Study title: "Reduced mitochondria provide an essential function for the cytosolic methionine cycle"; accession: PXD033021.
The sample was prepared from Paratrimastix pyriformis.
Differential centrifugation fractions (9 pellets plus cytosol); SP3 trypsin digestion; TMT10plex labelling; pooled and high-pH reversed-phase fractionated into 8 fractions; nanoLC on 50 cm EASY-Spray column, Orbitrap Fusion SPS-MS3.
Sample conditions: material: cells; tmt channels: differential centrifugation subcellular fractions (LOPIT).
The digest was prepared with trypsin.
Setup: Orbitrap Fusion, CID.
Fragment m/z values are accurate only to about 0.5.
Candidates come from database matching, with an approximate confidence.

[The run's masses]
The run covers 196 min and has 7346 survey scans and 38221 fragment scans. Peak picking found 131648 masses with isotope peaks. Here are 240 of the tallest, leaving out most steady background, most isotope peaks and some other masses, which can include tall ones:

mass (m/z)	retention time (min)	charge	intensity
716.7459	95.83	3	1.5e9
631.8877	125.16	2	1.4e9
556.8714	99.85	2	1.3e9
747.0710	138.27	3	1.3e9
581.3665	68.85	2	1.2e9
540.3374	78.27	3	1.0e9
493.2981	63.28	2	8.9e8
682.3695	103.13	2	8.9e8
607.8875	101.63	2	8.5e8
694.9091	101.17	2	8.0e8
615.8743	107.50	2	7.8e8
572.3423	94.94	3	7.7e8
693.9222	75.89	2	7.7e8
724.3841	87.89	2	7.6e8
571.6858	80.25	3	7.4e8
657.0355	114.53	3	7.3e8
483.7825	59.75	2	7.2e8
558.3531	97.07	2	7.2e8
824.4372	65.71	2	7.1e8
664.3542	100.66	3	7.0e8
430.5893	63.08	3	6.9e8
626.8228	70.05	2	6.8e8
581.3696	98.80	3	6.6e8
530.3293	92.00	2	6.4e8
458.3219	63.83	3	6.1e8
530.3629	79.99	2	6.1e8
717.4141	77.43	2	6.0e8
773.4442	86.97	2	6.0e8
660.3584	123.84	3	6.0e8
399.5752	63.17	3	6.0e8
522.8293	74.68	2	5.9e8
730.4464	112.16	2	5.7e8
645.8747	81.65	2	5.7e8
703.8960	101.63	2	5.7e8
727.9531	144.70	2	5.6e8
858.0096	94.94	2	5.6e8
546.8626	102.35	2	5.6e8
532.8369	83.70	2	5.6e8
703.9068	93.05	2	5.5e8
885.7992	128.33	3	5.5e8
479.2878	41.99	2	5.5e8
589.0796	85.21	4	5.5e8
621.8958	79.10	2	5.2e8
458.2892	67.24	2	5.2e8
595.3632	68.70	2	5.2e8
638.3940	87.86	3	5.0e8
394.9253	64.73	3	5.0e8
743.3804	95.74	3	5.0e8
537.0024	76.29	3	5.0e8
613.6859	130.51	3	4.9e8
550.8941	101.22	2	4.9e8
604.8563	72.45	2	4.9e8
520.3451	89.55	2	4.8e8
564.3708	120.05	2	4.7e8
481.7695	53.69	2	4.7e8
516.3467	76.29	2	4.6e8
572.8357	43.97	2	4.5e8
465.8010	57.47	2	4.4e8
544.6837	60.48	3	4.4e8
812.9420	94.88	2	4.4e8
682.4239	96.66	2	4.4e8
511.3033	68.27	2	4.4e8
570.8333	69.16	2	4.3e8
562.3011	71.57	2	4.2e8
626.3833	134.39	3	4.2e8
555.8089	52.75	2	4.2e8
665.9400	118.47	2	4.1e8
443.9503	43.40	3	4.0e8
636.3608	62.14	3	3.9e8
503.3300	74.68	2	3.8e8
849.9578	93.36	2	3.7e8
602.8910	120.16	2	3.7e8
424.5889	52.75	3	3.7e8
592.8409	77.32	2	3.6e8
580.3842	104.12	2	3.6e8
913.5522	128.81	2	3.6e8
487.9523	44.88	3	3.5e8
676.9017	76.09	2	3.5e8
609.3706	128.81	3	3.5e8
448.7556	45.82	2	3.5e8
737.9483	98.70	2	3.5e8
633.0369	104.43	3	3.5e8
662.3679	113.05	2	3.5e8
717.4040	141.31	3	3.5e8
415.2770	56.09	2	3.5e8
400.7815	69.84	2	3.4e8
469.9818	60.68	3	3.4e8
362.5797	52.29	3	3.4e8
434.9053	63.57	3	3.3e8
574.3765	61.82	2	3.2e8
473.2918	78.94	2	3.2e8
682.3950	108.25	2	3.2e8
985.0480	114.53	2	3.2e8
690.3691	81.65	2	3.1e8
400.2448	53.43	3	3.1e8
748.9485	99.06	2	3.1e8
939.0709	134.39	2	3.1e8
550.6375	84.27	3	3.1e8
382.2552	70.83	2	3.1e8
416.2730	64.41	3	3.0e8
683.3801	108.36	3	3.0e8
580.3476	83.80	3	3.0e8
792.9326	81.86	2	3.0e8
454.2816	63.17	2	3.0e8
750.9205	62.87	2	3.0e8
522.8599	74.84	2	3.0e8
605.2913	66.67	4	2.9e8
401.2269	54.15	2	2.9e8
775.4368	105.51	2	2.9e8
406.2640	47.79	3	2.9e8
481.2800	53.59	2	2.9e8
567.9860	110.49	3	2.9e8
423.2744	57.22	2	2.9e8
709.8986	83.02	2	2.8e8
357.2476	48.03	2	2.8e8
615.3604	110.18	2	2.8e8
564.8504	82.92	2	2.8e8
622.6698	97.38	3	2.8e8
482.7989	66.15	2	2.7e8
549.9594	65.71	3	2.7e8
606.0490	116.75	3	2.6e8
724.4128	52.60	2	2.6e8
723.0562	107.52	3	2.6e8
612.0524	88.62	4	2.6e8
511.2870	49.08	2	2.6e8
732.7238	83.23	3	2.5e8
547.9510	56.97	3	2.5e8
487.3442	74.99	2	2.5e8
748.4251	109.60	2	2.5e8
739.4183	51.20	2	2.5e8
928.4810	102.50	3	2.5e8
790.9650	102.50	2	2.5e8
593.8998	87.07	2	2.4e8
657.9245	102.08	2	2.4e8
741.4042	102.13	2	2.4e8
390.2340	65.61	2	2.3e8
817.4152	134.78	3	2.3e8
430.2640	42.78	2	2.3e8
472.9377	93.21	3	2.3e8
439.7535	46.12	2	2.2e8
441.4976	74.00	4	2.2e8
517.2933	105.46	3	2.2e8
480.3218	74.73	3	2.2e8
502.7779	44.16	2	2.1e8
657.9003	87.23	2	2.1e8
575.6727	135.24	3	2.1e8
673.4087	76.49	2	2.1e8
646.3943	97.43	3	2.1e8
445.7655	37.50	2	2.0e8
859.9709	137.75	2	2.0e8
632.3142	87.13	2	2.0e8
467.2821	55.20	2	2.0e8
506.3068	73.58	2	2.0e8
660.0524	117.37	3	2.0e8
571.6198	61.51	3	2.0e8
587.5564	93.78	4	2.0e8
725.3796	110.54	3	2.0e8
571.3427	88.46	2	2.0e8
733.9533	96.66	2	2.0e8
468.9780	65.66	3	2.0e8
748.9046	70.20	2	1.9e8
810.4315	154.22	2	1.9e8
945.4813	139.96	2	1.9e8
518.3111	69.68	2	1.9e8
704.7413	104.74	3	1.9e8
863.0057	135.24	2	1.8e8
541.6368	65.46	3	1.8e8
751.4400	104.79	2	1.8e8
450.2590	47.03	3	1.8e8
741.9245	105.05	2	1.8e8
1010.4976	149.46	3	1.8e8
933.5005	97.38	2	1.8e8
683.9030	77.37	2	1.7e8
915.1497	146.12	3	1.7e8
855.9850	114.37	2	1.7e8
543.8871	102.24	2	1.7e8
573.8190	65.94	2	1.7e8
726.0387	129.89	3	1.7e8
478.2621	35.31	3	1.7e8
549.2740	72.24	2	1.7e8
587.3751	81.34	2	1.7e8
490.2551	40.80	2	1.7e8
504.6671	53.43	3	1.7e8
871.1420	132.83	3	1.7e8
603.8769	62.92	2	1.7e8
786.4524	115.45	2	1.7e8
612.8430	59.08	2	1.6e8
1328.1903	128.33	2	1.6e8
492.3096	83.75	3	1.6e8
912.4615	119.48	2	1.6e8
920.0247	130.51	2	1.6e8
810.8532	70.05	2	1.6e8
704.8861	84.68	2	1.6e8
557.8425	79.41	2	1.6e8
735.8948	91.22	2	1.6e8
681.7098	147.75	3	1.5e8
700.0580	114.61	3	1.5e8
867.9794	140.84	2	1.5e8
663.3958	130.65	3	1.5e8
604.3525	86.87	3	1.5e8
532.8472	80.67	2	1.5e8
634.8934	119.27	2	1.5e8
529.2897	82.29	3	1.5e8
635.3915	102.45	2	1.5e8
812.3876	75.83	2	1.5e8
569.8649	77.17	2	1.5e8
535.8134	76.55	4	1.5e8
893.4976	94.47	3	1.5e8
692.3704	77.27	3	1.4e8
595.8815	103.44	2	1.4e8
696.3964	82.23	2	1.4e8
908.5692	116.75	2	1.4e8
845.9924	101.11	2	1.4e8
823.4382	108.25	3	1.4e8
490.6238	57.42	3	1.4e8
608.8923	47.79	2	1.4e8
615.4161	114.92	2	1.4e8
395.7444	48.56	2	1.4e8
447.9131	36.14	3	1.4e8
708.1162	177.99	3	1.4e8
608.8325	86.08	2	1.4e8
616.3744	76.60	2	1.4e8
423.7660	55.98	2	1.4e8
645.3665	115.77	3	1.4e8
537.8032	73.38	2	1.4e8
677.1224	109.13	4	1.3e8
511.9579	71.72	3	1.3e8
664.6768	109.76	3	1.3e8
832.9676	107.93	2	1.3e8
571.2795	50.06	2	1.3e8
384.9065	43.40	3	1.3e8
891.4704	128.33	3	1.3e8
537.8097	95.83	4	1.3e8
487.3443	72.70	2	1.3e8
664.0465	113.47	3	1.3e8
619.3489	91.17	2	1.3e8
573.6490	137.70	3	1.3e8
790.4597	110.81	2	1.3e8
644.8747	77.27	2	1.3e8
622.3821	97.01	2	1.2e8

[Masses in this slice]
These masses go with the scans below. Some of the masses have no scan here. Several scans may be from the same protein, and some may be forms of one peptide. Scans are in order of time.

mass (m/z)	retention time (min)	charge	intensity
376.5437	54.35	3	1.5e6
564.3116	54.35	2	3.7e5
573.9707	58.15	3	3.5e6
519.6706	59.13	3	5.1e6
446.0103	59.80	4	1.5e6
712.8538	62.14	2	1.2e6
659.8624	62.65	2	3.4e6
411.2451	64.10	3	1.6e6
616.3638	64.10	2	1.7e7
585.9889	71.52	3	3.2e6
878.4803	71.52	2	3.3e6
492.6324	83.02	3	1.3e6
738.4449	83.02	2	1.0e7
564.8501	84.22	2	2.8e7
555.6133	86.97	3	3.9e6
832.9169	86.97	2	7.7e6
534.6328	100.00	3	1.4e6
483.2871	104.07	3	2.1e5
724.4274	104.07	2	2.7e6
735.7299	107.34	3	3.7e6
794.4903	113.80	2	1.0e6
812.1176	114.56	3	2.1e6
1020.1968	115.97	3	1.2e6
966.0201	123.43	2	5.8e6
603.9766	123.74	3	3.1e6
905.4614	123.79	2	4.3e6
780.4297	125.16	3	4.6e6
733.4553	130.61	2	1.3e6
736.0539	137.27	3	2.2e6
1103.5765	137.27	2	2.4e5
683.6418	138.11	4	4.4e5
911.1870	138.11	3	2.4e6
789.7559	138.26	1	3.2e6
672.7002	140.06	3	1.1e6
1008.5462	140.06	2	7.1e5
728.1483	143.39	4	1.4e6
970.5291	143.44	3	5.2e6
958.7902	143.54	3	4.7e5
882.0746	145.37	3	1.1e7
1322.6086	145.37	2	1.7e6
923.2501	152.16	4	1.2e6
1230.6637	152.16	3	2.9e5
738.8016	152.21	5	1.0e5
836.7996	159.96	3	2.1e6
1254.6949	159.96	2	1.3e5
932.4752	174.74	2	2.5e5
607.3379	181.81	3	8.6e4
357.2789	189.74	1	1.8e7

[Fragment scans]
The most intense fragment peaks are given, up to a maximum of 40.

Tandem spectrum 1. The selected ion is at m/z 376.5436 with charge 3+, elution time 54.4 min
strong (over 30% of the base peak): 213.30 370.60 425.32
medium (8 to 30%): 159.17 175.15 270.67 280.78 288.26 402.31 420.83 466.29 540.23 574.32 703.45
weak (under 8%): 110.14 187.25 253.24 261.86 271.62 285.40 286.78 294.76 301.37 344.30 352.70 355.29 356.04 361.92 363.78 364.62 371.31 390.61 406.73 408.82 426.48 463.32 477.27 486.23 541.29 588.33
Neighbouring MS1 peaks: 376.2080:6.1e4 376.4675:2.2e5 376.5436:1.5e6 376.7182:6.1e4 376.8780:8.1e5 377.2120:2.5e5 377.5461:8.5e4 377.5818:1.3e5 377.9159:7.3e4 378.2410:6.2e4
Suggested sequence: (tmt)-ATWDHLR (confident)
From: Alpha-glucosidase 2 (PAPYR_2703, A0ABQ8UNW1)
Fragment matches: 110.14 is Imm-H; 159.17 is Imm-W; 175.15 is y(1); 213.30 is y(3)^2; 270.67 is y(4)^2; 288.26 is y(2); 301.37 is b(1); 363.78 is y(5)^2; 370.60 is precursor-H2O^3; 402.31 is b(2); 420.83 is b(5)^2; 425.32 is y(3); 426.48 is y(3)+i; 477.27 is b(6)^2; 540.23 is y(4); 541.29 is y(4)+i; 588.33 is b(3); 703.45 is b(4)

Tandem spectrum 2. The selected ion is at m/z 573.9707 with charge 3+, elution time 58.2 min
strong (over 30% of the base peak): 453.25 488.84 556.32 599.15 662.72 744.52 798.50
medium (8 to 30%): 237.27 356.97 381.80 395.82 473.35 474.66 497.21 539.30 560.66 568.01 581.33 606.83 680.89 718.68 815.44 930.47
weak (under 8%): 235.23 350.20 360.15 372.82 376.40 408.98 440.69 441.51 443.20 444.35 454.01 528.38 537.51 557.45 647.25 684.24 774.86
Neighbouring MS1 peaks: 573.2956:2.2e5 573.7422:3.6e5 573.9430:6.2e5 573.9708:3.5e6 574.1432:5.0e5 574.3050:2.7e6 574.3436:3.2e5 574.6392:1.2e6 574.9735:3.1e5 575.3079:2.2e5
Suggested sequence: (tmt)-VNLPHDAPSAEGQR (confident)
From: Signal recognition particle subunit SRP19 (PAPYR_124, A0ABQ8UUX8)
Fragment matches: 356.97 is y(10)^3; 360.15 is y(3); 372.82 is y(7)^2; 395.82 is b(5)^2; 443.20 is b(2); 453.25 is b(6)^2; 488.84 is b(7)^2; 537.51 is b(8)^2; 539.30 is b(3)-NH3; 556.32 is b(3); 557.45 is b(3)+i; 568.01 is precursor-H2O^3; 647.25 is y(6); 680.89 is b(11)^2; 744.52 is y(7); 815.44 is y(8); 930.47 is y(9)

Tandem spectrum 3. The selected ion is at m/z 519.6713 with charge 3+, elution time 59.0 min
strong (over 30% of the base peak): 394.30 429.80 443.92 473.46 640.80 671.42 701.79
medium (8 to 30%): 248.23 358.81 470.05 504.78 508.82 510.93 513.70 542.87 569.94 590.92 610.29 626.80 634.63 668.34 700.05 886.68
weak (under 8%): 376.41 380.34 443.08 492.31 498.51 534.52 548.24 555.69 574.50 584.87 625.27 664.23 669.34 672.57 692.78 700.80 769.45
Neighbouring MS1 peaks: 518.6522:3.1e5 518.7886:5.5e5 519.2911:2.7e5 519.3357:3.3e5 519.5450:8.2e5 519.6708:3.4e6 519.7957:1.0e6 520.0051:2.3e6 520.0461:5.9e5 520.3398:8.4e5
Suggested sequence: (tmt)-K(tmt)EAVPTPK(tmt) (confident)
From: S1 motif domain-containing protein (PAPYR_8784, A0ABQ8UCD2)
Fragment matches: 358.81 is b(2)^2; 376.41 is y(1); 394.30 is b(3)^2; 443.92 is b(4)^2; 473.46 is y(2); 492.31 is b(5)^2; 542.87 is b(6)^2; 574.50 is y(3); 671.42 is y(4); 672.57 is y(4)+i; 886.68 is b(4)

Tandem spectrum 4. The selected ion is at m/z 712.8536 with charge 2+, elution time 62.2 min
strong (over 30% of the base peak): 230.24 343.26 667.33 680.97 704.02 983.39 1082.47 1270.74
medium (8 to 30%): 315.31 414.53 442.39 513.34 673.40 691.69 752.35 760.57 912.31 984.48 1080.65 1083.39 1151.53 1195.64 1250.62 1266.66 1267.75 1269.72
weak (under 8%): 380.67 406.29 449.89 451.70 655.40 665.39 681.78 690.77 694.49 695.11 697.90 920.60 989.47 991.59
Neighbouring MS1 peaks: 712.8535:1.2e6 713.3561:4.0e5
Suggested sequence: (tmt)-IVAC(cam)SC(cam)C(cam)AVR (confident)
From: 40S ribosomal protein S12 (PAPYR_5805, A0ABQ8UL29)
Fragment matches: 315.31 is a(1); 343.26 is b(1); 442.39 is b(2); 513.34 is b(3); 655.40 is b(4)-H2O; 665.39 is y(5); 673.40 is b(4); 704.02 is precursor-H2O^2; 752.35 is y(6); 760.57 is b(5); 912.31 is y(7); 920.60 is b(6); 983.39 is y(8); 984.48 is y(8)+i; 1080.65 is b(7); 1082.47 is y(9); 1083.39 is y(9)+i; 1151.53 is b(8); 1250.62 is b(9)

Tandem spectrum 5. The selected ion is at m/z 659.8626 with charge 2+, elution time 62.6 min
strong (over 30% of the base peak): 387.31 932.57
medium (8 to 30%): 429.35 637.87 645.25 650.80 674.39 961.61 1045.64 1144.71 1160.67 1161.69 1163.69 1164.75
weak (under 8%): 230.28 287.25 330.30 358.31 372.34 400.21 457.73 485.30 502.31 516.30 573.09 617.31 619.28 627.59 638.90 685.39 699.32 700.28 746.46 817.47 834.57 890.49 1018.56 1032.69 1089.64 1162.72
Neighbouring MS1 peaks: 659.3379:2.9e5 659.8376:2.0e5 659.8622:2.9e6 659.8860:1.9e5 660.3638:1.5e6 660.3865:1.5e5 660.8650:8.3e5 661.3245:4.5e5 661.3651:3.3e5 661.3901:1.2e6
Suggested sequence: (tmt)-GAASETADLVR (confident)
From: Uncharacterized protein (PAPYR_5092, A0ABQ8UII7)
Fragment matches: 287.25 is b(1); 330.30 is a(2); 358.31 is b(2); 387.31 is y(3); 429.35 is b(3); 485.30 is y(4)-NH3; 502.31 is y(4); 516.30 is b(4); 617.31 is a(5); 645.25 is b(5); 650.80 is precursor-H2O^2; 674.39 is y(6); 746.46 is b(6); 817.47 is b(7); 890.49 is y(8); 932.57 is b(8); 961.61 is y(9); 1032.69 is y(10); 1045.64 is b(9); 1144.71 is b(10)

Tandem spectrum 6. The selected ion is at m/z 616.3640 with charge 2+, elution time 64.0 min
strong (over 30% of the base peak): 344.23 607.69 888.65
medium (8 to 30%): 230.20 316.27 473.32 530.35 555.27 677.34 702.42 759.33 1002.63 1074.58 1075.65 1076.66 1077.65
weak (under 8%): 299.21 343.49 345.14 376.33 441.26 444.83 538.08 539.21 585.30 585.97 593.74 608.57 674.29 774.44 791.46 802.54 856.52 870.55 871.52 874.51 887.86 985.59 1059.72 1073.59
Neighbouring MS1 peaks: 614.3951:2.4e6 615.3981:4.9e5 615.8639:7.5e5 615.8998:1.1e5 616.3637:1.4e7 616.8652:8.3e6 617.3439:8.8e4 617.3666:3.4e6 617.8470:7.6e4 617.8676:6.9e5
Suggested sequence: (tmt)-NPNFGPK(tmt) (confident)
From: Uncharacterized protein (PAPYR_10154, A0ABQ8U6N1)
Fragment matches: 316.27 is a(1); 344.23 is b(1); 376.33 is y(1); 441.26 is b(2); 444.83 is y(6)^2; 473.32 is y(2); 530.35 is y(3); 555.27 is b(3); 607.69 is precursor-H2O^2; 674.29 is a(4); 677.34 is y(4); 702.42 is b(4); 759.33 is b(5); 774.44 is y(5)-NH3; 791.46 is y(5); 856.52 is b(6); 870.55 is y(6)-H2O; 888.65 is y(6)

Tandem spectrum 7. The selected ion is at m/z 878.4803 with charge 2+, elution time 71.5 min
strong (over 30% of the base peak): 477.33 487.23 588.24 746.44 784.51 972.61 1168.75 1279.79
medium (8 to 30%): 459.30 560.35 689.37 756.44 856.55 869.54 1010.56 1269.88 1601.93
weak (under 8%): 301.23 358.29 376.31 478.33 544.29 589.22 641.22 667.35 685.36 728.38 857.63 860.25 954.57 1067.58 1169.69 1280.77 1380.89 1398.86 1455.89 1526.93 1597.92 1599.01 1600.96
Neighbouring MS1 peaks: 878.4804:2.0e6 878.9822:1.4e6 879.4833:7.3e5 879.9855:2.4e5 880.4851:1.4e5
Suggested sequence: (tmt)-AGETPVPEGPDTK(tmt) (confident)
From: Signal recognition particle subunit SRP19 (PAPYR_124, A0ABQ8UUX8)
Fragment matches: 301.23 is b(1); 376.31 is y(1); 459.30 is a(3) or y(2)-H2O; 477.33 is y(2); 478.33 is y(2)+i; 487.23 is b(3); 560.35 is a(4); 588.24 is b(4); 589.22 is b(4)+i; 667.35 is b(5)-H2O; 685.36 is b(5); 689.37 is y(4); 746.44 is y(5); 756.44 is a(6); 784.51 is b(6); 869.54 is precursor-H2O^2; 954.57 is y(7)-H2O; 972.61 is y(7); 1010.56 is b(8); 1067.58 is b(9); 1168.75 is y(9); 1169.69 is y(9)+i; 1269.88 is y(10); 1279.79 is b(11); 1280.77 is b(11)+i; 1398.86 is y(11); 1455.89 is y(12)

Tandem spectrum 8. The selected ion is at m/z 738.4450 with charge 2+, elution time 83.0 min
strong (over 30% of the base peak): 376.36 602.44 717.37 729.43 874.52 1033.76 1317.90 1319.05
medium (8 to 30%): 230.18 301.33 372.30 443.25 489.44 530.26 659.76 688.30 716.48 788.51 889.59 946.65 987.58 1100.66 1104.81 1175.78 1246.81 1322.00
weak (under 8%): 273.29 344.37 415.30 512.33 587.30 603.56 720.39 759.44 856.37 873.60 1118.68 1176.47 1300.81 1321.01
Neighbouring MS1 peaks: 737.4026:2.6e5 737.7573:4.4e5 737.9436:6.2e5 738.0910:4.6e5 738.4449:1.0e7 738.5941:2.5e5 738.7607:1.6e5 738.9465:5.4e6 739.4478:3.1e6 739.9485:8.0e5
Suggested sequence: (tmt)-AAASGTADLLK(tmt) (confident)
From: Uncharacterized protein (PAPYR_5092, A0ABQ8UII7)
Fragment matches: 273.29 is a(1); 301.33 is b(1); 344.37 is a(2); 372.30 is b(2); 376.36 is y(1); 415.30 is a(3); 443.25 is b(3); 489.44 is y(2); 512.33 is b(4)-H2O; 530.26 is b(4); 587.30 is b(5); 602.44 is y(3); 603.56 is y(3)+i; 688.30 is b(6); 717.37 is y(4); 729.43 is precursor-H2O^2; 759.44 is b(7); 788.51 is y(5); 856.37 is b(8)-H2O; 874.52 is b(8); 889.59 is y(6); 946.65 is y(7); 987.58 is b(9); 1033.76 is y(8); 1100.66 is b(10); 1104.81 is y(9); 1175.78 is y(10)

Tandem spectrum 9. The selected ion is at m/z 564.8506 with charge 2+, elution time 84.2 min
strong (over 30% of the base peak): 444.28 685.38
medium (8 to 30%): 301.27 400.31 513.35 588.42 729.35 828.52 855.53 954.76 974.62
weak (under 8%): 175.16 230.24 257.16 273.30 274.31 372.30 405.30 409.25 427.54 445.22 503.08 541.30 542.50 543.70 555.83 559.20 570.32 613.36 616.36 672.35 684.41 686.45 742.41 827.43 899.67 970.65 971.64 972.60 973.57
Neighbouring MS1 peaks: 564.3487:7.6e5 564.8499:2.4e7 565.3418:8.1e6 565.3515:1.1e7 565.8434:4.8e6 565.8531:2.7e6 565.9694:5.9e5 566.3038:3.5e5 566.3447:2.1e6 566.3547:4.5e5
Suggested sequence: (tmt)-AVIGN(deam)GIVR (confident)
From: 40S ribosomal protein S12 (PAPYR_5805, A0ABQ8UL29)
Fragment matches: 175.16 is y(1); 257.16 is y(2)-NH3; 273.30 is a(1); 301.27 is b(1); 372.30 is a(2); 400.31 is b(2); 444.28 is y(4); 445.22 is y(4)+i; 513.35 is b(3); 541.30 is y(5)-H2O; 555.83 is precursor-H2O^2; 559.20 is y(5); 570.32 is b(4); 616.36 is y(6); 685.38 is b(5); 686.45 is b(5)+i; 729.35 is y(7); 742.41 is b(6); 828.52 is y(8); 855.53 is b(7); 954.76 is b(8)

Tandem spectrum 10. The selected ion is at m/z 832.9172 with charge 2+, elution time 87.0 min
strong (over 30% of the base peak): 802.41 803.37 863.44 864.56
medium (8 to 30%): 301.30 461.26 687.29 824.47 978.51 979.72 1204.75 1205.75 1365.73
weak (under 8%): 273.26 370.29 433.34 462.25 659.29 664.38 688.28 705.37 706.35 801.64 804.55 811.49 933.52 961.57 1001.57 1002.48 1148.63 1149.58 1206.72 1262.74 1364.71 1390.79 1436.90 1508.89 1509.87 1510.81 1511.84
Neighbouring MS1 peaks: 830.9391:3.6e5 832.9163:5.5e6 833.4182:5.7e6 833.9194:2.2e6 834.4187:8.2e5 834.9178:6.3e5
Suggested sequence: (tmt)-AC(cam)PEN(deam)GAAFLQTR (confident)
From: Uncharacterized protein (PAPYR_10154, A0ABQ8U6N1)
Fragment matches: 273.26 is a(1); 301.30 is b(1); 433.34 is a(2); 461.26 is b(2); 462.25 is b(2)+i; 659.29 is a(4); 664.38 is y(5); 687.29 is b(4); 688.28 is b(4)+i; 802.41 is b(5); 863.44 is y(8); 961.57 is y(9)-NH3; 978.51 is y(9); 1001.57 is b(8); 1148.63 is b(9); 1204.75 is y(11); 1364.71 is y(12)

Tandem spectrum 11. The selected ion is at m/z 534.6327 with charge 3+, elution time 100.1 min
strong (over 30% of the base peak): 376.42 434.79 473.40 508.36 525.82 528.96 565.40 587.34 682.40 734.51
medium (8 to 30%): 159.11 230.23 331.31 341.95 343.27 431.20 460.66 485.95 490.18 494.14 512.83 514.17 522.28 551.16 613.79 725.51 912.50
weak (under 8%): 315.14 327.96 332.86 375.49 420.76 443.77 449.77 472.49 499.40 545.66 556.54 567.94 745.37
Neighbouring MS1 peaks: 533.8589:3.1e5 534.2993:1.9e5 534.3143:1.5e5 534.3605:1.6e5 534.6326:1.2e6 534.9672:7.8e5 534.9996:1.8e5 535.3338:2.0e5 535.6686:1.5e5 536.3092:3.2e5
Suggested sequence: (tmt)-DISHWFNPK(tmt) (confident)
From: Cytochrome b5 domain-containing protein 1 (PAPYR_8714, A0ABQ8UER9)
Fragment matches: 159.11 is Imm-W; 332.86 is b(4)-H2O^2; 341.95 is b(4)^2; 376.42 is y(1); 434.79 is b(5)^2; 460.66 is y(5)^2; 473.40 is y(2); 499.40 is b(6)-H2O^2; 508.36 is b(6)^2; 528.96 is precursor-H2O^3; 556.54 is b(7)-H2O^2; 565.40 is b(7)^2; 587.34 is y(3); 613.79 is b(8)^2; 682.40 is b(4); 734.51 is y(4)

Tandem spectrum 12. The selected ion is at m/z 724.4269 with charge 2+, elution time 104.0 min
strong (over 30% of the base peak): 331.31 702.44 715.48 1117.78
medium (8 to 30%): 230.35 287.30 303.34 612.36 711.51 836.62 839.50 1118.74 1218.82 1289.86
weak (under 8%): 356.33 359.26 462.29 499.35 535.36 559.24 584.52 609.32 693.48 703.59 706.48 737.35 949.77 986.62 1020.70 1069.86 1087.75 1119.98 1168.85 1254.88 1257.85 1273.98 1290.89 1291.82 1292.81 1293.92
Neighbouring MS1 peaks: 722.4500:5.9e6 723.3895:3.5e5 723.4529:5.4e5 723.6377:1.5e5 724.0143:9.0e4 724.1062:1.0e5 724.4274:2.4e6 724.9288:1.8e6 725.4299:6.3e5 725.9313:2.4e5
Suggested sequence: (tmt)-TPALVQFTVSR (confident)
From: Alpha-glucosidase 2 (PAPYR_2703, A0ABQ8UNW1)
Fragment matches: 303.34 is a(1); 331.31 is b(1); 462.29 is y(4); 499.35 is b(3); 584.52 is a(4); 609.32 is y(5); 612.36 is b(4); 693.48 is b(5)-H2O; 711.51 is b(5); 715.48 is precursor-H2O^2; 737.35 is y(6); 836.62 is y(7); 839.50 is b(6); 949.77 is y(8); 986.62 is b(7); 1020.70 is y(9); 1069.86 is b(8)-H2O; 1087.75 is b(8); 1117.78 is y(10); 1118.74 is y(10)+i; 1168.85 is b(9)-H2O; 1273.98 is b(10)

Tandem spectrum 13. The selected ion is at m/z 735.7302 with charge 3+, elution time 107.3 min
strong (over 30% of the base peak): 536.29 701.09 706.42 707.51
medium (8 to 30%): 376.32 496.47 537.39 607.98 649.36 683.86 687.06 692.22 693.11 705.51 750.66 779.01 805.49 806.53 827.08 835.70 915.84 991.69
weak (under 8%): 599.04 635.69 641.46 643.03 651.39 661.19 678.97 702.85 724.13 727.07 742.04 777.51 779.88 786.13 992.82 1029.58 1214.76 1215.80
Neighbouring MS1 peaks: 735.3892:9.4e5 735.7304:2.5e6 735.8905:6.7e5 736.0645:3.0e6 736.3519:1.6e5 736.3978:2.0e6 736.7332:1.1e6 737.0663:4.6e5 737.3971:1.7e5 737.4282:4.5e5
Suggested sequence: VDDNK(tmt)DLGQWVGLC(cam)K(tmt) (confident)
From: 40S ribosomal protein S12 (PAPYR_5805, A0ABQ8UL29)
Fragment matches: 376.32 is y(1); 496.47 is y(6)^2; 536.29 is y(2); 537.39 is y(2)+i; 599.04 is b(9)-H2O^2; 607.98 is b(9)^2; 649.36 is y(3); 701.09 is b(10)^2; 706.42 is y(4); 707.51 is y(4)+i; 750.66 is b(11)^2; 779.01 is b(12)^2; 805.49 is y(5); 806.53 is y(5)+i; 835.70 is b(13)^2; 915.84 is b(14)^2; 991.69 is y(6); 992.82 is y(6)+i; 1029.58 is b(7); 1214.76 is b(9)

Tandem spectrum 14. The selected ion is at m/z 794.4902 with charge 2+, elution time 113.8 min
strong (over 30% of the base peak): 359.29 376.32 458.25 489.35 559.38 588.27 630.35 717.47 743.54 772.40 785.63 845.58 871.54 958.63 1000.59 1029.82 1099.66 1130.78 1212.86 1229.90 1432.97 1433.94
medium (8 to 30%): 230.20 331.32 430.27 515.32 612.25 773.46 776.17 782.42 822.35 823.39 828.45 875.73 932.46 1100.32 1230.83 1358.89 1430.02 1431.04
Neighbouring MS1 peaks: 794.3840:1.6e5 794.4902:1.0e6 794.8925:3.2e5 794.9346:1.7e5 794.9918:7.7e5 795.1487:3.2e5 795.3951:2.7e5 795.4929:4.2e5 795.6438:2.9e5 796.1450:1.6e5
Suggested sequence: (tmt)-EVTALQEVLK(tmt) (confident)
From: 40S ribosomal protein S12 (PAPYR_5805, A0ABQ8UL29)
Fragment matches: 331.32 is a(1); 359.29 is b(1); 376.32 is y(1); 430.27 is a(2); 458.25 is b(2); 489.35 is y(2); 515.32 is y(7)^2; 559.38 is b(3); 588.27 is y(3); 612.25 is b(4)-H2O; 630.35 is b(4); 717.47 is y(4); 743.54 is b(5); 785.63 is precursor-H2O^2; 828.45 is y(5)-NH3; 845.58 is y(5); 871.54 is b(6); 958.63 is y(6); 1000.59 is b(7); 1029.82 is y(7); 1099.66 is b(8); 1130.78 is y(8); 1212.86 is b(9); 1229.90 is y(9); 1230.83 is y(9)+i

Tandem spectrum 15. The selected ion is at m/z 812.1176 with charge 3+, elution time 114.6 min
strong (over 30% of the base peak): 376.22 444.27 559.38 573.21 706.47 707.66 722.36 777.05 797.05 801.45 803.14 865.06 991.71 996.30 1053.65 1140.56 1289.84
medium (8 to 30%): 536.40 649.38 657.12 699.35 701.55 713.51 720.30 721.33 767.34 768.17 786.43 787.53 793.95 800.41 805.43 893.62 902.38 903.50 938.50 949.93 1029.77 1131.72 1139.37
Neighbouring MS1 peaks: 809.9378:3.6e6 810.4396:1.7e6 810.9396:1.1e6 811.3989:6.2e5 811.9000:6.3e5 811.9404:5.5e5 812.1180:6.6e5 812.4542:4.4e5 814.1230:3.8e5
Against scan 13, the neutral mass is about 229.16 Da heavier. The peaks in common include scan 13's y(1), y(2), y(3), y(4), y(5) and y(6). Shifted by that mass, divided by the ion's charge: that scan's b(9)^2 to 722.36, b(11)^2 to 865.06, b(12)^2 to 893.62, b(13)^2 to 949.93.
Suggested sequence: (tmt)-VDDNK(tmt)DLGQWVGLC(cam)K(tmt) (confident)
From: 40S ribosomal protein S12 (PAPYR_5805, A0ABQ8UL29)
Fragment matches: 376.22 is y(1); 444.27 is b(2); 536.40 is y(2); 559.38 is b(3); 649.38 is y(3); 706.47 is y(4); 707.66 is y(4)+i; 713.51 is b(9)-H2O^2; 722.36 is b(9)^2; 805.43 is y(5); 865.06 is b(11)^2; 893.62 is b(12)^2; 938.50 is y(12)^2; 949.93 is b(13)^2; 991.71 is y(6); 996.30 is y(13)^2; 1053.65 is y(14)^2; 1289.84 is y(9)

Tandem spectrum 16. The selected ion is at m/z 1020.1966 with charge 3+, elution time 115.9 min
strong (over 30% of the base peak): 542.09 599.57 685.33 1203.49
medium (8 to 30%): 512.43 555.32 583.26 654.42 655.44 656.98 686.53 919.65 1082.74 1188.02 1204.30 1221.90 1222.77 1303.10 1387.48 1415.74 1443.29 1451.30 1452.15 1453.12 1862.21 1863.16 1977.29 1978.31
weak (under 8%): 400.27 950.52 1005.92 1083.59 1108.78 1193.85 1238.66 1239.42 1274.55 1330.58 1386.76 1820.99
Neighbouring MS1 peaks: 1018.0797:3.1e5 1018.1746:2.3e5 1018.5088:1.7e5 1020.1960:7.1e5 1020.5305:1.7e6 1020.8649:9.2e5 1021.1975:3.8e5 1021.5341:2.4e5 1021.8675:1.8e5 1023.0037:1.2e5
Suggested sequence: (tmt)-GPAGAAPQATGLPLWEDDGAIRPGMPGAR (fairly confident)
From: Alpha-glucosidase 2 (PAPYR_2703, A0ABQ8UNW1)
Fragment matches: 400.27 is y(4); 512.43 is b(4); 542.09 is y(11)^2; 583.26 is b(5); 599.57 is y(12)^2; 654.42 is b(6); 655.44 is b(6)+i; 656.98 is y(13)^2; 685.33 is y(7); 686.53 is y(7)+i; 919.65 is y(17)^2; 950.52 is b(9); 1082.74 is y(11); 1083.59 is y(11)+i; 1108.78 is b(11); 1188.02 is b(22)^2; 1193.85 is a(12); 1203.49 is y(23)^2; 1221.90 is b(12); 1222.77 is b(12)+i; 1238.66 is y(24)^2; 1274.55 is y(25)^2; 1303.10 is y(26)^2; 1330.58 is b(25)^2; 1386.76 is y(28)^2; 1820.99 is y(17)-NH3; 1862.21 is b(17); 1863.16 is b(17)+i; 1977.29 is b(18); 1978.31 is b(18)+i

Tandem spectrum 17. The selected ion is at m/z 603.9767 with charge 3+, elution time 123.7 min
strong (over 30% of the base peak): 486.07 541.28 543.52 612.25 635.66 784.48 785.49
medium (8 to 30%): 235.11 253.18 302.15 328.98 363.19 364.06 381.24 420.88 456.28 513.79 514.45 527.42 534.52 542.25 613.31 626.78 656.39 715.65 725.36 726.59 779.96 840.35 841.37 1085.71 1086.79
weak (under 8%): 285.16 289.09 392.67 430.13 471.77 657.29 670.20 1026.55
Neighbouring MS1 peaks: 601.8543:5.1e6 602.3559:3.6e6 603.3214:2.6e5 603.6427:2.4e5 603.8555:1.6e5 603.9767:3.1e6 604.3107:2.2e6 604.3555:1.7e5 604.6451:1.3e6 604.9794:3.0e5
Suggested sequence: (tmt)-LLAEQWDLAC(cam)QPH (confident)
From: Uncharacterized protein (PAPYR_10154, A0ABQ8U6N1)
Fragment matches: 235.11 is y(2)-H2O; 253.18 is y(2); 328.98 is b(4)^2; 363.19 is y(6)^2 or y(3)-H2O; 381.24 is y(3); 420.88 is y(7)^2; 456.28 is b(2); 486.07 is b(6)^2; 513.79 is y(8)^2; 527.42 is b(3); 534.52 is b(7)-H2O^2; 541.28 is y(4); 542.25 is y(4)+i; 543.52 is b(7)^2; 612.25 is y(5); 613.31 is y(5)+i; 635.66 is b(9)^2; 656.39 is b(4); 657.29 is b(4)+i; 715.65 is b(10)^2; 725.36 is y(6); 784.48 is b(5); 785.49 is b(5)+i; 840.35 is y(7); 841.37 is y(7)+i; 1026.55 is y(8); 1085.71 is b(7)

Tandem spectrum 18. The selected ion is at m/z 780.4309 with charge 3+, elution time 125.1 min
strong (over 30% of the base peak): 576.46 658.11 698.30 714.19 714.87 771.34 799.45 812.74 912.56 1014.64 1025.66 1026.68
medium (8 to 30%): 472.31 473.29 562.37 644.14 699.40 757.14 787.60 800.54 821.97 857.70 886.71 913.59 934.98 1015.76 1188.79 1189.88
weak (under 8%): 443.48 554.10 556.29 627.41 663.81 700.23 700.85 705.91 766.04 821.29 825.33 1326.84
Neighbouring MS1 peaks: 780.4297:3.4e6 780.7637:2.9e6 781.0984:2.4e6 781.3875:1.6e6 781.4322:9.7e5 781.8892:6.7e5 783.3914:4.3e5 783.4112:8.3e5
Suggested sequence: (tmt)-NVLAC(cam)VQHYLITPETPVR (confident)
From: Autophagy-related protein 7 (PAPYR_2520, A0ABQ8UU37)
Fragment matches: 443.48 is b(2); 472.31 is y(4); 556.29 is b(3); 576.46 is b(8)^2; 627.41 is b(4); 658.11 is b(9)^2; 663.81 is y(11)^2; 698.30 is y(6); 699.40 is y(6)+i; 714.87 is b(10)^2; 771.34 is b(11)^2; 787.60 is b(5); 799.45 is y(7); 800.54 is y(7)+i; 812.74 is b(12)-H2O^2; 912.56 is y(8); 913.59 is y(8)+i; 934.98 is b(14)^2; 1014.64 is b(7); 1015.76 is b(7)+i; 1025.66 is y(9); 1026.68 is y(9)+i; 1188.79 is y(10); 1189.88 is y(10)+i

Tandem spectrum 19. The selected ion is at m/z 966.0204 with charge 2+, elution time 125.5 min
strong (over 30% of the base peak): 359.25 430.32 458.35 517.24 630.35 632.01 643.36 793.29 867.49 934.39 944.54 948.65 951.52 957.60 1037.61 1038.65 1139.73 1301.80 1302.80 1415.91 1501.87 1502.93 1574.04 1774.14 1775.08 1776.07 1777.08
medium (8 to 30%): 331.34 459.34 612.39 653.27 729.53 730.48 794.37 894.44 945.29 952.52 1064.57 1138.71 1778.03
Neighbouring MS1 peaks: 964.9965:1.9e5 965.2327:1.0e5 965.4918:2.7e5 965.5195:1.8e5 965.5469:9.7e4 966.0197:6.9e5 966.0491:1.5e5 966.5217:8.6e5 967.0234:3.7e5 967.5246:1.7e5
Suggested sequence: (tmt)-EAAEAK(tmt)GSDDAPRR (doubtful)
From: Uncharacterized protein (PAPYR_4460, A0ABQ8UJL4), if the peptide is right
Fragment matches: 331.34 is y(2) or a(1); 359.25 is b(1); 430.32 is b(2); 612.39 is b(4)-H2O; 630.35 is b(4); 729.53 is y(6); 1301.80 is y(10); 1501.87 is y(12); 1502.93 is y(12)+i

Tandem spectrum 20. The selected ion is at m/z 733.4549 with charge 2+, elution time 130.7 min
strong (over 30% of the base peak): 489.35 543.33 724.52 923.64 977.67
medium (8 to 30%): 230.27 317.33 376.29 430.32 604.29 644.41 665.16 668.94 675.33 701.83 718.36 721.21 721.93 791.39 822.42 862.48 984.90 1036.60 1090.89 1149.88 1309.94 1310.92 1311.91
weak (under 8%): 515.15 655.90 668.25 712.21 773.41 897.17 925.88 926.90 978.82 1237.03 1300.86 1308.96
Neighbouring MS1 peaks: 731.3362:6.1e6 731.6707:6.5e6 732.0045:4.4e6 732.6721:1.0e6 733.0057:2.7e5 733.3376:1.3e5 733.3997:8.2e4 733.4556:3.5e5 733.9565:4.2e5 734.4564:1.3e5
Suggested sequence: (tmt)-SLLTFADLK(tmt) (confident)
From: Autophagy-related protein 7 (PAPYR_2520, A0ABQ8UU37)
Fragment matches: 317.33 is b(1); 376.29 is y(1); 430.32 is b(2); 489.35 is y(2); 515.15 is a(3); 543.33 is b(3); 604.29 is y(3); 644.41 is b(4); 675.33 is y(4); 724.52 is precursor-H2O^2; 773.41 is b(5)-H2O; 791.39 is b(5); 822.42 is y(5); 862.48 is b(6); 923.64 is y(6); 977.67 is b(7); 978.82 is b(7)+i; 1036.60 is y(7); 1149.88 is y(8)

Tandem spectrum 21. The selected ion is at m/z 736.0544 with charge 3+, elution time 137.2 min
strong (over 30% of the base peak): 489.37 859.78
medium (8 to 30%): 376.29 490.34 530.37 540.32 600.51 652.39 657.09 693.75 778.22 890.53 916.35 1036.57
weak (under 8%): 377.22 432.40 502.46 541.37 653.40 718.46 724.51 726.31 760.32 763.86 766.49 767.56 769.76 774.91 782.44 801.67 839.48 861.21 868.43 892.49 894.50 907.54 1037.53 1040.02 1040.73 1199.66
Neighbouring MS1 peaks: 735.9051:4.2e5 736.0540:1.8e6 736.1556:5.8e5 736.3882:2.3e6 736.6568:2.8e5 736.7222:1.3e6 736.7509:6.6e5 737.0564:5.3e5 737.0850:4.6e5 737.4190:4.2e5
Suggested sequence: (tmt)-DNTEAFEYLQNYIK(tmt) (confident)
From: 40S ribosomal protein S12 (PAPYR_5805, A0ABQ8UL29)
Fragment matches: 376.29 is y(1); 377.22 is y(1)+i; 489.37 is y(2); 490.34 is y(2)+i; 600.51 is b(8)^2; 652.39 is y(3); 657.09 is b(9)^2; 760.32 is b(5); 766.49 is y(4); 778.22 is b(11)^2; 859.78 is b(12)^2; 894.50 is y(5); 907.54 is b(6); 916.35 is b(13)^2; 1036.57 is b(7); 1037.53 is b(7)+i; 1199.66 is b(8)

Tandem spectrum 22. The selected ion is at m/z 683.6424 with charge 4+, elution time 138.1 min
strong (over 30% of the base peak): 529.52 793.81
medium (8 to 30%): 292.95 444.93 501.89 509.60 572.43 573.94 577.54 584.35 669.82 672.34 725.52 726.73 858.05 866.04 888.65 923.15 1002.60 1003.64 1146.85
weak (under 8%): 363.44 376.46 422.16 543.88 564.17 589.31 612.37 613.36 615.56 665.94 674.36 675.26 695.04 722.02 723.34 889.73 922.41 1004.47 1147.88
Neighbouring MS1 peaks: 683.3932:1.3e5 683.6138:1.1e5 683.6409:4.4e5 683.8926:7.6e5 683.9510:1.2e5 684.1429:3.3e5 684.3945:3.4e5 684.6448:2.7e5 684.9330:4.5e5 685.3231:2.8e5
Suggested sequence: (tmt)-VLVALYEEPEK(tmt)PANALDFVR (fairly confident)
From: c-Myc-binding protein (PAPYR_10314, A0ABQ8U8V4)
Fragment matches: 501.89 is y(9)^2; 509.60 is b(7)^2; 529.52 is y(12)^3; 572.43 is y(13)^3; 573.94 is b(8)^2; 612.37 is b(4); 613.36 is b(4)+i; 615.56 is y(14)^3; 669.82 is y(15)^3; 725.52 is b(5); 793.81 is y(12)^2; 858.05 is y(13)^2; 888.65 is b(6); 889.73 is b(6)+i; 922.41 is y(14)^2; 1002.60 is y(9); 1003.64 is y(9)+i; 1146.85 is b(8); 1147.88 is b(8)+i

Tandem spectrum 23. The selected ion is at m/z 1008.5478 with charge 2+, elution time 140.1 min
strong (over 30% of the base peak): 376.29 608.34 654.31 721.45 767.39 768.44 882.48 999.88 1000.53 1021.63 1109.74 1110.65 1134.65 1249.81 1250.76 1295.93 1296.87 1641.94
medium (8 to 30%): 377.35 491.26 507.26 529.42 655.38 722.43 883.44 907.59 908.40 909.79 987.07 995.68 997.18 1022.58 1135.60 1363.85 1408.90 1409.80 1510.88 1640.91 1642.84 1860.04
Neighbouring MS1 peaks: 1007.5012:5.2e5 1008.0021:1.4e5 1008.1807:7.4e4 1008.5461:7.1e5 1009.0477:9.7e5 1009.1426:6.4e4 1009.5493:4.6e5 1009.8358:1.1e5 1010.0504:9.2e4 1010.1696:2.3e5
Suggested sequence: (tmt)-NYTLWNLDIYDK(tmt) (confident)
From: Alpha-glucosidase 2 (PAPYR_2703, A0ABQ8UNW1)
Fragment matches: 376.29 is y(1); 377.35 is y(1)+i; 491.26 is y(2); 507.26 is b(2); 608.34 is b(3); 654.31 is y(3); 655.38 is y(3)+i; 721.45 is b(4); 722.43 is b(4)+i; 767.39 is y(4); 882.48 is y(5); 883.44 is y(5)+i; 907.59 is b(5); 995.68 is y(6); 999.88 is precursor-H2O^2; 1000.53 is precursor-NH3^2; 1021.63 is b(6); 1022.58 is b(6)+i; 1109.74 is y(7); 1110.65 is y(7)+i; 1134.65 is b(7); 1135.60 is b(7)+i; 1249.81 is b(8); 1295.93 is y(8); 1408.90 is y(9); 1640.91 is b(11)

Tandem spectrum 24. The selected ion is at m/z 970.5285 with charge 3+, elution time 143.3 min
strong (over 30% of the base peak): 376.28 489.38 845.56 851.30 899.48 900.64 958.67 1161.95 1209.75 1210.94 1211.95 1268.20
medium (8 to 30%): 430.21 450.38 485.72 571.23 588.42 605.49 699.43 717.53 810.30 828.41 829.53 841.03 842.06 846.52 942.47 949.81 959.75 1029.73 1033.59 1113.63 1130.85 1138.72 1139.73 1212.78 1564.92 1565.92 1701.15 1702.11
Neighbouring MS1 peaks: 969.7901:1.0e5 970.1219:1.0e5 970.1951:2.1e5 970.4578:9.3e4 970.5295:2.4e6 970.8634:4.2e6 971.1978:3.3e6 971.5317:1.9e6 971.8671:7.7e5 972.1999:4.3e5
Against scan 14, this peptide measures about 1321.60 Da heavier. The peaks in common include that scan's y(1), y(2), y(3), y(4), y(5), y(6), y(7) and y(8).
Suggested sequence: (tmt)-EAPATEAAPAAPMNEVTALQEVLK(tmt) (confident)
From: 40S ribosomal protein S12 (PAPYR_5805, A0ABQ8UL29)
Fragment matches: 376.28 is y(1); 430.21 is b(2); 450.38 is b(7)^2; 489.38 is y(2); 588.42 is y(3); 605.49 is b(11)^2; 699.43 is b(5); 717.53 is y(4); 828.41 is b(6); 829.53 is b(6)+i; 841.03 is b(15)^2; 845.56 is y(5); 846.52 is y(5)+i; 851.30 is y(13)^2; 899.48 is b(7); 900.64 is b(7)+i; 942.47 is a(8); 958.67 is y(6); 959.75 is y(6)+i; 1029.73 is y(7); 1113.63 is y(8)-NH3; 1130.85 is y(8); 1138.72 is b(10); 1139.73 is b(10)+i; 1161.95 is b(21)^2; 1209.75 is b(11); 1210.94 is b(11)+i

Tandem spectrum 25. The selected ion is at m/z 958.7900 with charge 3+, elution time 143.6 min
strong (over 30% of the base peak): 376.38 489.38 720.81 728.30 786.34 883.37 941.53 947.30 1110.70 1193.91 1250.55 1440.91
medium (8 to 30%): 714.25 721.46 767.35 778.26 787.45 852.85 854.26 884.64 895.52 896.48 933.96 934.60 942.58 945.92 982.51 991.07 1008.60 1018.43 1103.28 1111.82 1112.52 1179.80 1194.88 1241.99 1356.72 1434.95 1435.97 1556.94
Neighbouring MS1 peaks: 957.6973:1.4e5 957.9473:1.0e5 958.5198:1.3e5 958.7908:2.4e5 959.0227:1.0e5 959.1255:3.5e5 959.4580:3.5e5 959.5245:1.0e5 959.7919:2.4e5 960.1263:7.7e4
Compared with scan 21, this peptide measures about 668.21 Da heavier. The peaks in common include that scan's y(1) and y(2). Shifted by that mass, divided by the ion's charge: that scan's b(12)^2 to 1193.91 (b(17)^2 here), b(13)^2 to 1250.55 (b(18)^2 here).
Suggested sequence: (tmt)-DYC(cam)TQDNTEAFEYLQN(deam)YIK(tmt) (fairly confident); or (tmt)-DYC(cam)TQDNTEAFEYLQ(deam)NYIK(tmt) (doubtful)
From: 40S ribosomal protein S12 (PAPYR_5805, A0ABQ8UL29)
Fragment matches (best match): 376.38 is y(1); 489.38 is y(2); 714.25 is b(10)^2; 767.35 is y(4); 852.85 is b(12)^2; 895.52 is y(5); 896.48 is y(5)+i; 933.96 is b(13)^2; 1008.60 is y(6); 1103.28 is b(16)-H2O^2; 1193.91 is b(17)^2; 1250.55 is b(18)^2; 1356.72 is b(9)

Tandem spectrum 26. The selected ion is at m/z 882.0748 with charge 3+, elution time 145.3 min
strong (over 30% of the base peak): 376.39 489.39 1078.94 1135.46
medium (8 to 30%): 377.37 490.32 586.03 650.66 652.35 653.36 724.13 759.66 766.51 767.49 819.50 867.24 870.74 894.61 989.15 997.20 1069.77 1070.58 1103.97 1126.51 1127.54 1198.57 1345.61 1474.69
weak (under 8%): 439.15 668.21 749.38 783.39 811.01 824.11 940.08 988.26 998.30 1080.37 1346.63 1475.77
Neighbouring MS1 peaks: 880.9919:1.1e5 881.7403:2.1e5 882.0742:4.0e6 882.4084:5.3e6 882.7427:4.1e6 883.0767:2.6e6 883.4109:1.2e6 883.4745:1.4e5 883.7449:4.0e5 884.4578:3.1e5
Compared with scan 25, this peptide measures about 230.15 Da lighter. The peaks in common include scan 25's y(1) and y(2). Moved by the same mass, divided by the ion's charge: that scan's b(18)^2 to 1135.46.
Suggested sequence: DYC(cam)TQDNTEAFEYLQNYIK(tmt) (confident)
From: 40S ribosomal protein S12 (PAPYR_5805, A0ABQ8UL29)
Fragment matches: 376.39 is y(1); 377.37 is y(1)+i; 439.15 is b(3); 489.39 is y(2); 490.32 is y(2)+i; 586.03 is y(7)^2; 650.66 is y(8)^2; 668.21 is b(5); 724.13 is y(9)^2; 759.66 is y(10)^2; 766.51 is y(4); 767.49 is y(4)+i; 783.39 is b(6); 819.50 is b(13)^2; 824.11 is y(11)^2; 867.24 is b(14)-H2O^2; 894.61 is y(5); 940.08 is b(15)^2; 988.26 is b(16)-H2O^2; 989.15 is y(14)^2; 997.20 is b(16)^2; 1069.77 is b(17)-H2O^2; 1103.97 is y(16)^2; 1127.54 is b(9); 1135.46 is b(18)^2; 1198.57 is b(10); 1345.61 is b(11); 1346.63 is b(11)+i; 1474.69 is b(12); 1475.77 is b(12)+i

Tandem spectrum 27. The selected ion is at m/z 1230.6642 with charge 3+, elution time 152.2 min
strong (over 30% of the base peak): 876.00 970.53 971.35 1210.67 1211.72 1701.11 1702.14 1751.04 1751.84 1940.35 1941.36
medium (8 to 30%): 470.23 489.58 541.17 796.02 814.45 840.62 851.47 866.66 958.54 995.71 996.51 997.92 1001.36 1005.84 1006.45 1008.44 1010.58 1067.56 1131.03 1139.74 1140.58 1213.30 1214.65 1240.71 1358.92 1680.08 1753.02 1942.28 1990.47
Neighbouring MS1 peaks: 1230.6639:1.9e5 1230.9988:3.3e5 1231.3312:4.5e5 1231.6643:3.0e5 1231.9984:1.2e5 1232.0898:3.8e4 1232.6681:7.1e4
Relative to scan 24, this peptide measures about 780.41 Da heavier. Recurring here: scan 24's y(2), y(6), y(8) and y(13)^2. Shifted by that mass, divided by the ion's charge: scan 24's b(2) to 1210.67 (b(10) here), b(7) to 1680.08 (b(15) here), b(7)^2 to 840.62 (b(15)^2 here), b(11)^2 to 995.71 (b(19)^2 here).
Suggested sequence: (tmt)-SAPVETPVEAPATEAAPAAPMNEVTALQEVLK(tmt) (fairly confident)
From: 40S ribosomal protein S12 (PAPYR_5805, A0ABQ8UL29)
Fragment matches: 489.58 is y(2); 814.45 is b(6); 840.62 is b(15)^2; 851.47 is y(13)^2; 876.00 is b(16)^2; 958.54 is y(6); 970.53 is y(16)^2; 995.71 is b(19)^2; 1006.45 is y(17)^2; 1010.58 is b(8); 1131.03 is y(8); 1139.74 is b(9); 1140.58 is b(9)+i; 1210.67 is b(10); 1211.72 is b(10)+i; 1240.71 is y(22)^2; 1358.92 is y(10); 1680.08 is b(15); 1701.11 is y(13); 1702.14 is y(13)+i; 1751.04 is b(16); 1940.35 is y(16); 1941.36 is y(16)+i

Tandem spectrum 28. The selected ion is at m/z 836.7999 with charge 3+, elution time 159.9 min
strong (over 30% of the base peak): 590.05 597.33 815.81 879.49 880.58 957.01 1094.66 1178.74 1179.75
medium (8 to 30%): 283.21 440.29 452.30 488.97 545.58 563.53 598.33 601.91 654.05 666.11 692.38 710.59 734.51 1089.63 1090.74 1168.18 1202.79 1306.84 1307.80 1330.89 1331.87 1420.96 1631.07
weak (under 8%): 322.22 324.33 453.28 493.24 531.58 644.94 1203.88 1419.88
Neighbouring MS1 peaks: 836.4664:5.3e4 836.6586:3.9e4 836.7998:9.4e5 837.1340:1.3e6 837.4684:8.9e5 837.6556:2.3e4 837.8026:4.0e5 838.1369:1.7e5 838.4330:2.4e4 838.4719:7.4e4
Suggested sequence: (tmt)-AAPQPGQPILQPFELEQLFR (fairly confident)
From: Uncharacterized protein (PAPYR_10154, A0ABQ8U6N1)
Fragment matches: 322.22 is y(2); 440.29 is b(7)^2; 488.97 is b(8)^2; 545.58 is b(9)^2 or y(4)-H2O; 563.53 is y(4); 590.05 is y(9)^2; 597.33 is b(4); 598.33 is b(4)+i; 601.91 is b(10)^2; 644.94 is y(10)-H2O^2; 654.05 is y(10)^2; 666.11 is b(11)^2; 692.38 is y(5); 710.59 is y(11)^2; 734.51 is b(6)-NH3; 815.81 is y(13)^2; 879.49 is b(7) or y(14)^2; 957.01 is y(16)^2; 1089.63 is b(9); 1178.74 is y(9); 1202.79 is b(10); 1203.88 is b(10)+i; 1306.84 is y(10); 1330.89 is b(11); 1331.87 is b(11)+i; 1419.88 is y(11)

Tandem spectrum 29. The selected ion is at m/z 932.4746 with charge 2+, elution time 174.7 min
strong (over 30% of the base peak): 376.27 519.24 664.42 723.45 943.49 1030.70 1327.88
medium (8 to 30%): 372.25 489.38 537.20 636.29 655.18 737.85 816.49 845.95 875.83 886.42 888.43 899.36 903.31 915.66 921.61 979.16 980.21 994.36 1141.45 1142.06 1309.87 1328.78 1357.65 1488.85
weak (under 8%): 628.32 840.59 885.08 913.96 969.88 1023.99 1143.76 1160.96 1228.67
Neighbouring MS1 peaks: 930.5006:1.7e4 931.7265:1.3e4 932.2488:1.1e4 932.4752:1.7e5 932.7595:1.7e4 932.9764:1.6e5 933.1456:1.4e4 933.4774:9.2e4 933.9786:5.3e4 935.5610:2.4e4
Suggested sequence: (ac)-MDTFPSLSGYSFLK(tmt) (confident)
From: non-specific serine/threonine protein kinase (PAPYR_2730, A0ABQ8US20)
Fragment matches: 372.25 is b(3)-H2O; 376.27 is y(1); 489.38 is y(2); 519.24 is b(4)-H2O; 537.20 is b(4); 636.29 is y(3); 664.42 is y(10)^2; 723.45 is y(4); 737.85 is y(11)^2; 816.49 is b(7)-H2O; 845.95 is y(13)^2; 886.42 is y(5); 903.31 is b(8)-H2O; 921.61 is b(8); 943.49 is y(6); 1030.70 is y(7); 1141.45 is b(10); 1143.76 is y(8); 1228.67 is b(11); 1309.87 is y(10)-H2O; 1327.88 is y(10); 1328.78 is y(10)+i; 1357.65 is b(12)-H2O; 1488.85 is b(13)

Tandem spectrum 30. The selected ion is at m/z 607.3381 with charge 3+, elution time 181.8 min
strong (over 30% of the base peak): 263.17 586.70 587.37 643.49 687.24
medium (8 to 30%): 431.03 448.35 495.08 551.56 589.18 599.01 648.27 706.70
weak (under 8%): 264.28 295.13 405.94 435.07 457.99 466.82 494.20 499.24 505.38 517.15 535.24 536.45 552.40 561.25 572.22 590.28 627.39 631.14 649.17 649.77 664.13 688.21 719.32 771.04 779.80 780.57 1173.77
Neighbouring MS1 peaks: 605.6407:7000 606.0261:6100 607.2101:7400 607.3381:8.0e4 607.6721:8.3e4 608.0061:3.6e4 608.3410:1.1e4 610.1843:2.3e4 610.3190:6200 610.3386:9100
Suggested sequence: (tmt)-AFIPMAAGLAISGQPF (fairly confident)
From: Alpha-glucosidase 2 (PAPYR_2703, A0ABQ8UNW1)
Fragment matches: 263.17 is y(2); 431.03 is b(6)^2 or y(4)-NH3; 448.35 is b(2) or y(4); 495.08 is b(8)^2; 517.15 is y(5)-H2O; 535.24 is y(5); 551.56 is b(9)^2; 561.25 is b(3); 586.70 is b(10)^2; 643.49 is b(11)^2; 648.27 is y(6); 649.17 is y(6)+i; 687.24 is b(12)^2; 706.70 is b(13)-H2O^2; 719.32 is y(7)

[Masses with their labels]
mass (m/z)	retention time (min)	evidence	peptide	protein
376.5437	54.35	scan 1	(tmt)-ATWDHLR	Alpha-glucosidase 2 (A0ABQ8UNW1)
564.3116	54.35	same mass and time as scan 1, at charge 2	(tmt)-ATWDHLR	Alpha-glucosidase 2 (A0ABQ8UNW1)
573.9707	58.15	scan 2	(tmt)-VNLPHDAPSAEGQR	Signal recognition particle subunit SRP19 (A0ABQ8UUX8)
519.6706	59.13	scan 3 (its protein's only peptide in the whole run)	(tmt)-K(tmt)EAVPTPK(tmt)	S1 motif domain-containing protein (A0ABQ8UCD2) (rests on one peptide)
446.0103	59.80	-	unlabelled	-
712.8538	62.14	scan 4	(tmt)-IVAC(cam)SC(cam)C(cam)AVR	40S ribosomal protein S12 (A0ABQ8UL29)
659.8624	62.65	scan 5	(tmt)-GAASETADLVR	Uncharacterized protein (A0ABQ8UII7)
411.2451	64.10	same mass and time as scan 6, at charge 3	(tmt)-NPNFGPK(tmt)	Uncharacterized protein (A0ABQ8U6N1)
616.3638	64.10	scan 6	(tmt)-NPNFGPK(tmt)	Uncharacterized protein (A0ABQ8U6N1)
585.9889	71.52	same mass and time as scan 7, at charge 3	(tmt)-AGETPVPEGPDTK(tmt)	Signal recognition particle subunit SRP19 (A0ABQ8UUX8)
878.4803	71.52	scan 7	(tmt)-AGETPVPEGPDTK(tmt)	Signal recognition particle subunit SRP19 (A0ABQ8UUX8)
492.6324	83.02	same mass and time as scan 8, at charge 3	(tmt)-AAASGTADLLK(tmt)	Uncharacterized protein (A0ABQ8UII7)
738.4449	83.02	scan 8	(tmt)-AAASGTADLLK(tmt)	Uncharacterized protein (A0ABQ8UII7)
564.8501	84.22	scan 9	(tmt)-AVIGN(deam)GIVR	40S ribosomal protein S12 (A0ABQ8UL29)
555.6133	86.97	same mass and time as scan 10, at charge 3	(tmt)-AC(cam)PEN(deam)GAAFLQTR	Uncharacterized protein (A0ABQ8U6N1)
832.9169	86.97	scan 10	(tmt)-AC(cam)PEN(deam)GAAFLQTR	Uncharacterized protein (A0ABQ8U6N1)
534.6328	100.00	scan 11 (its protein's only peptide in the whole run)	(tmt)-DISHWFNPK(tmt)	Cytochrome b5 domain-containing protein 1 (A0ABQ8UER9) (rests on one peptide)
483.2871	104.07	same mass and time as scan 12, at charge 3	(tmt)-TPALVQFTVSR	Alpha-glucosidase 2 (A0ABQ8UNW1)
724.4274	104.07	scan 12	(tmt)-TPALVQFTVSR	Alpha-glucosidase 2 (A0ABQ8UNW1)
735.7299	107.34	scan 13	VDDNK(tmt)DLGQWVGLC(cam)K(tmt)	40S ribosomal protein S12 (A0ABQ8UL29)
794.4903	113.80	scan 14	(tmt)-EVTALQEVLK(tmt)	40S ribosomal protein S12 (A0ABQ8UL29)
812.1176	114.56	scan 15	(tmt)-VDDNK(tmt)DLGQWVGLC(cam)K(tmt)	40S ribosomal protein S12 (A0ABQ8UL29)
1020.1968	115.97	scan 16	(tmt)-GPAGAAPQATGLPLWEDDGAIRPGMPGAR	Alpha-glucosidase 2 (A0ABQ8UNW1)
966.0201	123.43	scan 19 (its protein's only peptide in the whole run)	(tmt)-EAAEAK(tmt)GSDDAPRR (only a guess)	Uncharacterized protein (A0ABQ8UJL4), if the peptide is right (rests on one peptide)
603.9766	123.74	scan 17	(tmt)-LLAEQWDLAC(cam)QPH	Uncharacterized protein (A0ABQ8U6N1)
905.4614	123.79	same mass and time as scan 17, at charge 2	(tmt)-LLAEQWDLAC(cam)QPH	Uncharacterized protein (A0ABQ8U6N1)
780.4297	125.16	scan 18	(tmt)-NVLAC(cam)VQHYLITPETPVR	Autophagy-related protein 7 (A0ABQ8UU37)
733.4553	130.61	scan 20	(tmt)-SLLTFADLK(tmt)	Autophagy-related protein 7 (A0ABQ8UU37)
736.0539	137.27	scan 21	(tmt)-DNTEAFEYLQNYIK(tmt)	40S ribosomal protein S12 (A0ABQ8UL29)
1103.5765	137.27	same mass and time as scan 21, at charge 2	(tmt)-DNTEAFEYLQNYIK(tmt)	40S ribosomal protein S12 (A0ABQ8UL29)
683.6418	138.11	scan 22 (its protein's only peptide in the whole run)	(tmt)-VLVALYEEPEK(tmt)PANALDFVR	c-Myc-binding protein (A0ABQ8U8V4) (rests on one peptide)
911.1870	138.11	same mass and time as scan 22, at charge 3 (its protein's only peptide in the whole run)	(tmt)-VLVALYEEPEK(tmt)PANALDFVR	c-Myc-binding protein (A0ABQ8U8V4) (rests on one peptide)
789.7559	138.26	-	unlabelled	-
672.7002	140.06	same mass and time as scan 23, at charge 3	(tmt)-NYTLWNLDIYDK(tmt)	Alpha-glucosidase 2 (A0ABQ8UNW1)
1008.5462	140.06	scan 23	(tmt)-NYTLWNLDIYDK(tmt)	Alpha-glucosidase 2 (A0ABQ8UNW1)
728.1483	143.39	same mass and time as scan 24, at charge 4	(tmt)-EAPATEAAPAAPMNEVTALQEVLK(tmt)	40S ribosomal protein S12 (A0ABQ8UL29)
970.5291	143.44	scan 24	(tmt)-EAPATEAAPAAPMNEVTALQEVLK(tmt)	40S ribosomal protein S12 (A0ABQ8UL29)
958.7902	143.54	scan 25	(tmt)-DYC(cam)TQDNTEAFEYLQN(deam)YIK(tmt) (site uncertain)	40S ribosomal protein S12 (A0ABQ8UL29)
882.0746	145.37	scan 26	DYC(cam)TQDNTEAFEYLQNYIK(tmt)	40S ribosomal protein S12 (A0ABQ8UL29)
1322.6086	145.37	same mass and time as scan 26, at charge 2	DYC(cam)TQDNTEAFEYLQNYIK(tmt)	40S ribosomal protein S12 (A0ABQ8UL29)
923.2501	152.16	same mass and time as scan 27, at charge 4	(tmt)-SAPVETPVEAPATEAAPAAPMNEVTALQEVLK(tmt)	40S ribosomal protein S12 (A0ABQ8UL29)
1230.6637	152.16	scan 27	(tmt)-SAPVETPVEAPATEAAPAAPMNEVTALQEVLK(tmt)	40S ribosomal protein S12 (A0ABQ8UL29)
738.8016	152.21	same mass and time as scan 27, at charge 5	(tmt)-SAPVETPVEAPATEAAPAAPMNEVTALQEVLK(tmt)	40S ribosomal protein S12 (A0ABQ8UL29)
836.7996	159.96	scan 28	(tmt)-AAPQPGQPILQPFELEQLFR	Uncharacterized protein (A0ABQ8U6N1)
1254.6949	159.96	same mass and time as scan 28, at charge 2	(tmt)-AAPQPGQPILQPFELEQLFR	Uncharacterized protein (A0ABQ8U6N1)
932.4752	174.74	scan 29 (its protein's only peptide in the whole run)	(ac)-MDTFPSLSGYSFLK(tmt)	non-specific serine/threonine protein kinase (A0ABQ8US20) (rests on one peptide)
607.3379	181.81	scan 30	(tmt)-AFIPMAAGLAISGQPF	Alpha-glucosidase 2 (A0ABQ8UNW1)
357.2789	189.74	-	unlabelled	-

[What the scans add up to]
- Scans 1, 12, 16, 23 and 30: 5 peptides of Alpha-glucosidase 2 (PAPYR_2703, A0ABQ8UNW1). These scans cover residues 166-177, 525-547 and 771-810 of its 905 residues.
- Scans 2 and 7: 2 peptides of Signal recognition particle subunit SRP19 (PAPYR_124, A0ABQ8UUX8). These scans cover residues 7-19 and 86-99 of its 150 residues.
- Scans 4, 9, 13, 14, 15, 21, 24, 25, 26 and 27: 8 peptides of 40S ribosomal protein S12 (PAPYR_5805, A0ABQ8UL29). These scans cover residues 249-280, 282-290, 336-350 and 360-388 of its 393 residues.
- Scans 5 and 8: 2 peptides of Uncharacterized protein (PAPYR_5092, A0ABQ8UII7). These scans cover residues 155-165 and 193-203 of its 286 residues.
- Scans 6, 10, 17 and 28: 4 peptides of Uncharacterized protein (PAPYR_10154, A0ABQ8U6N1). These scans cover residues 51-63, 94-100, 331-343 and 350-369 of its 371 residues.
- Scans 18 and 20: 2 peptides of Autophagy-related protein 7 (PAPYR_2520, A0ABQ8UU37). These scans cover residues 126-134 and 237-254 of its 727 residues.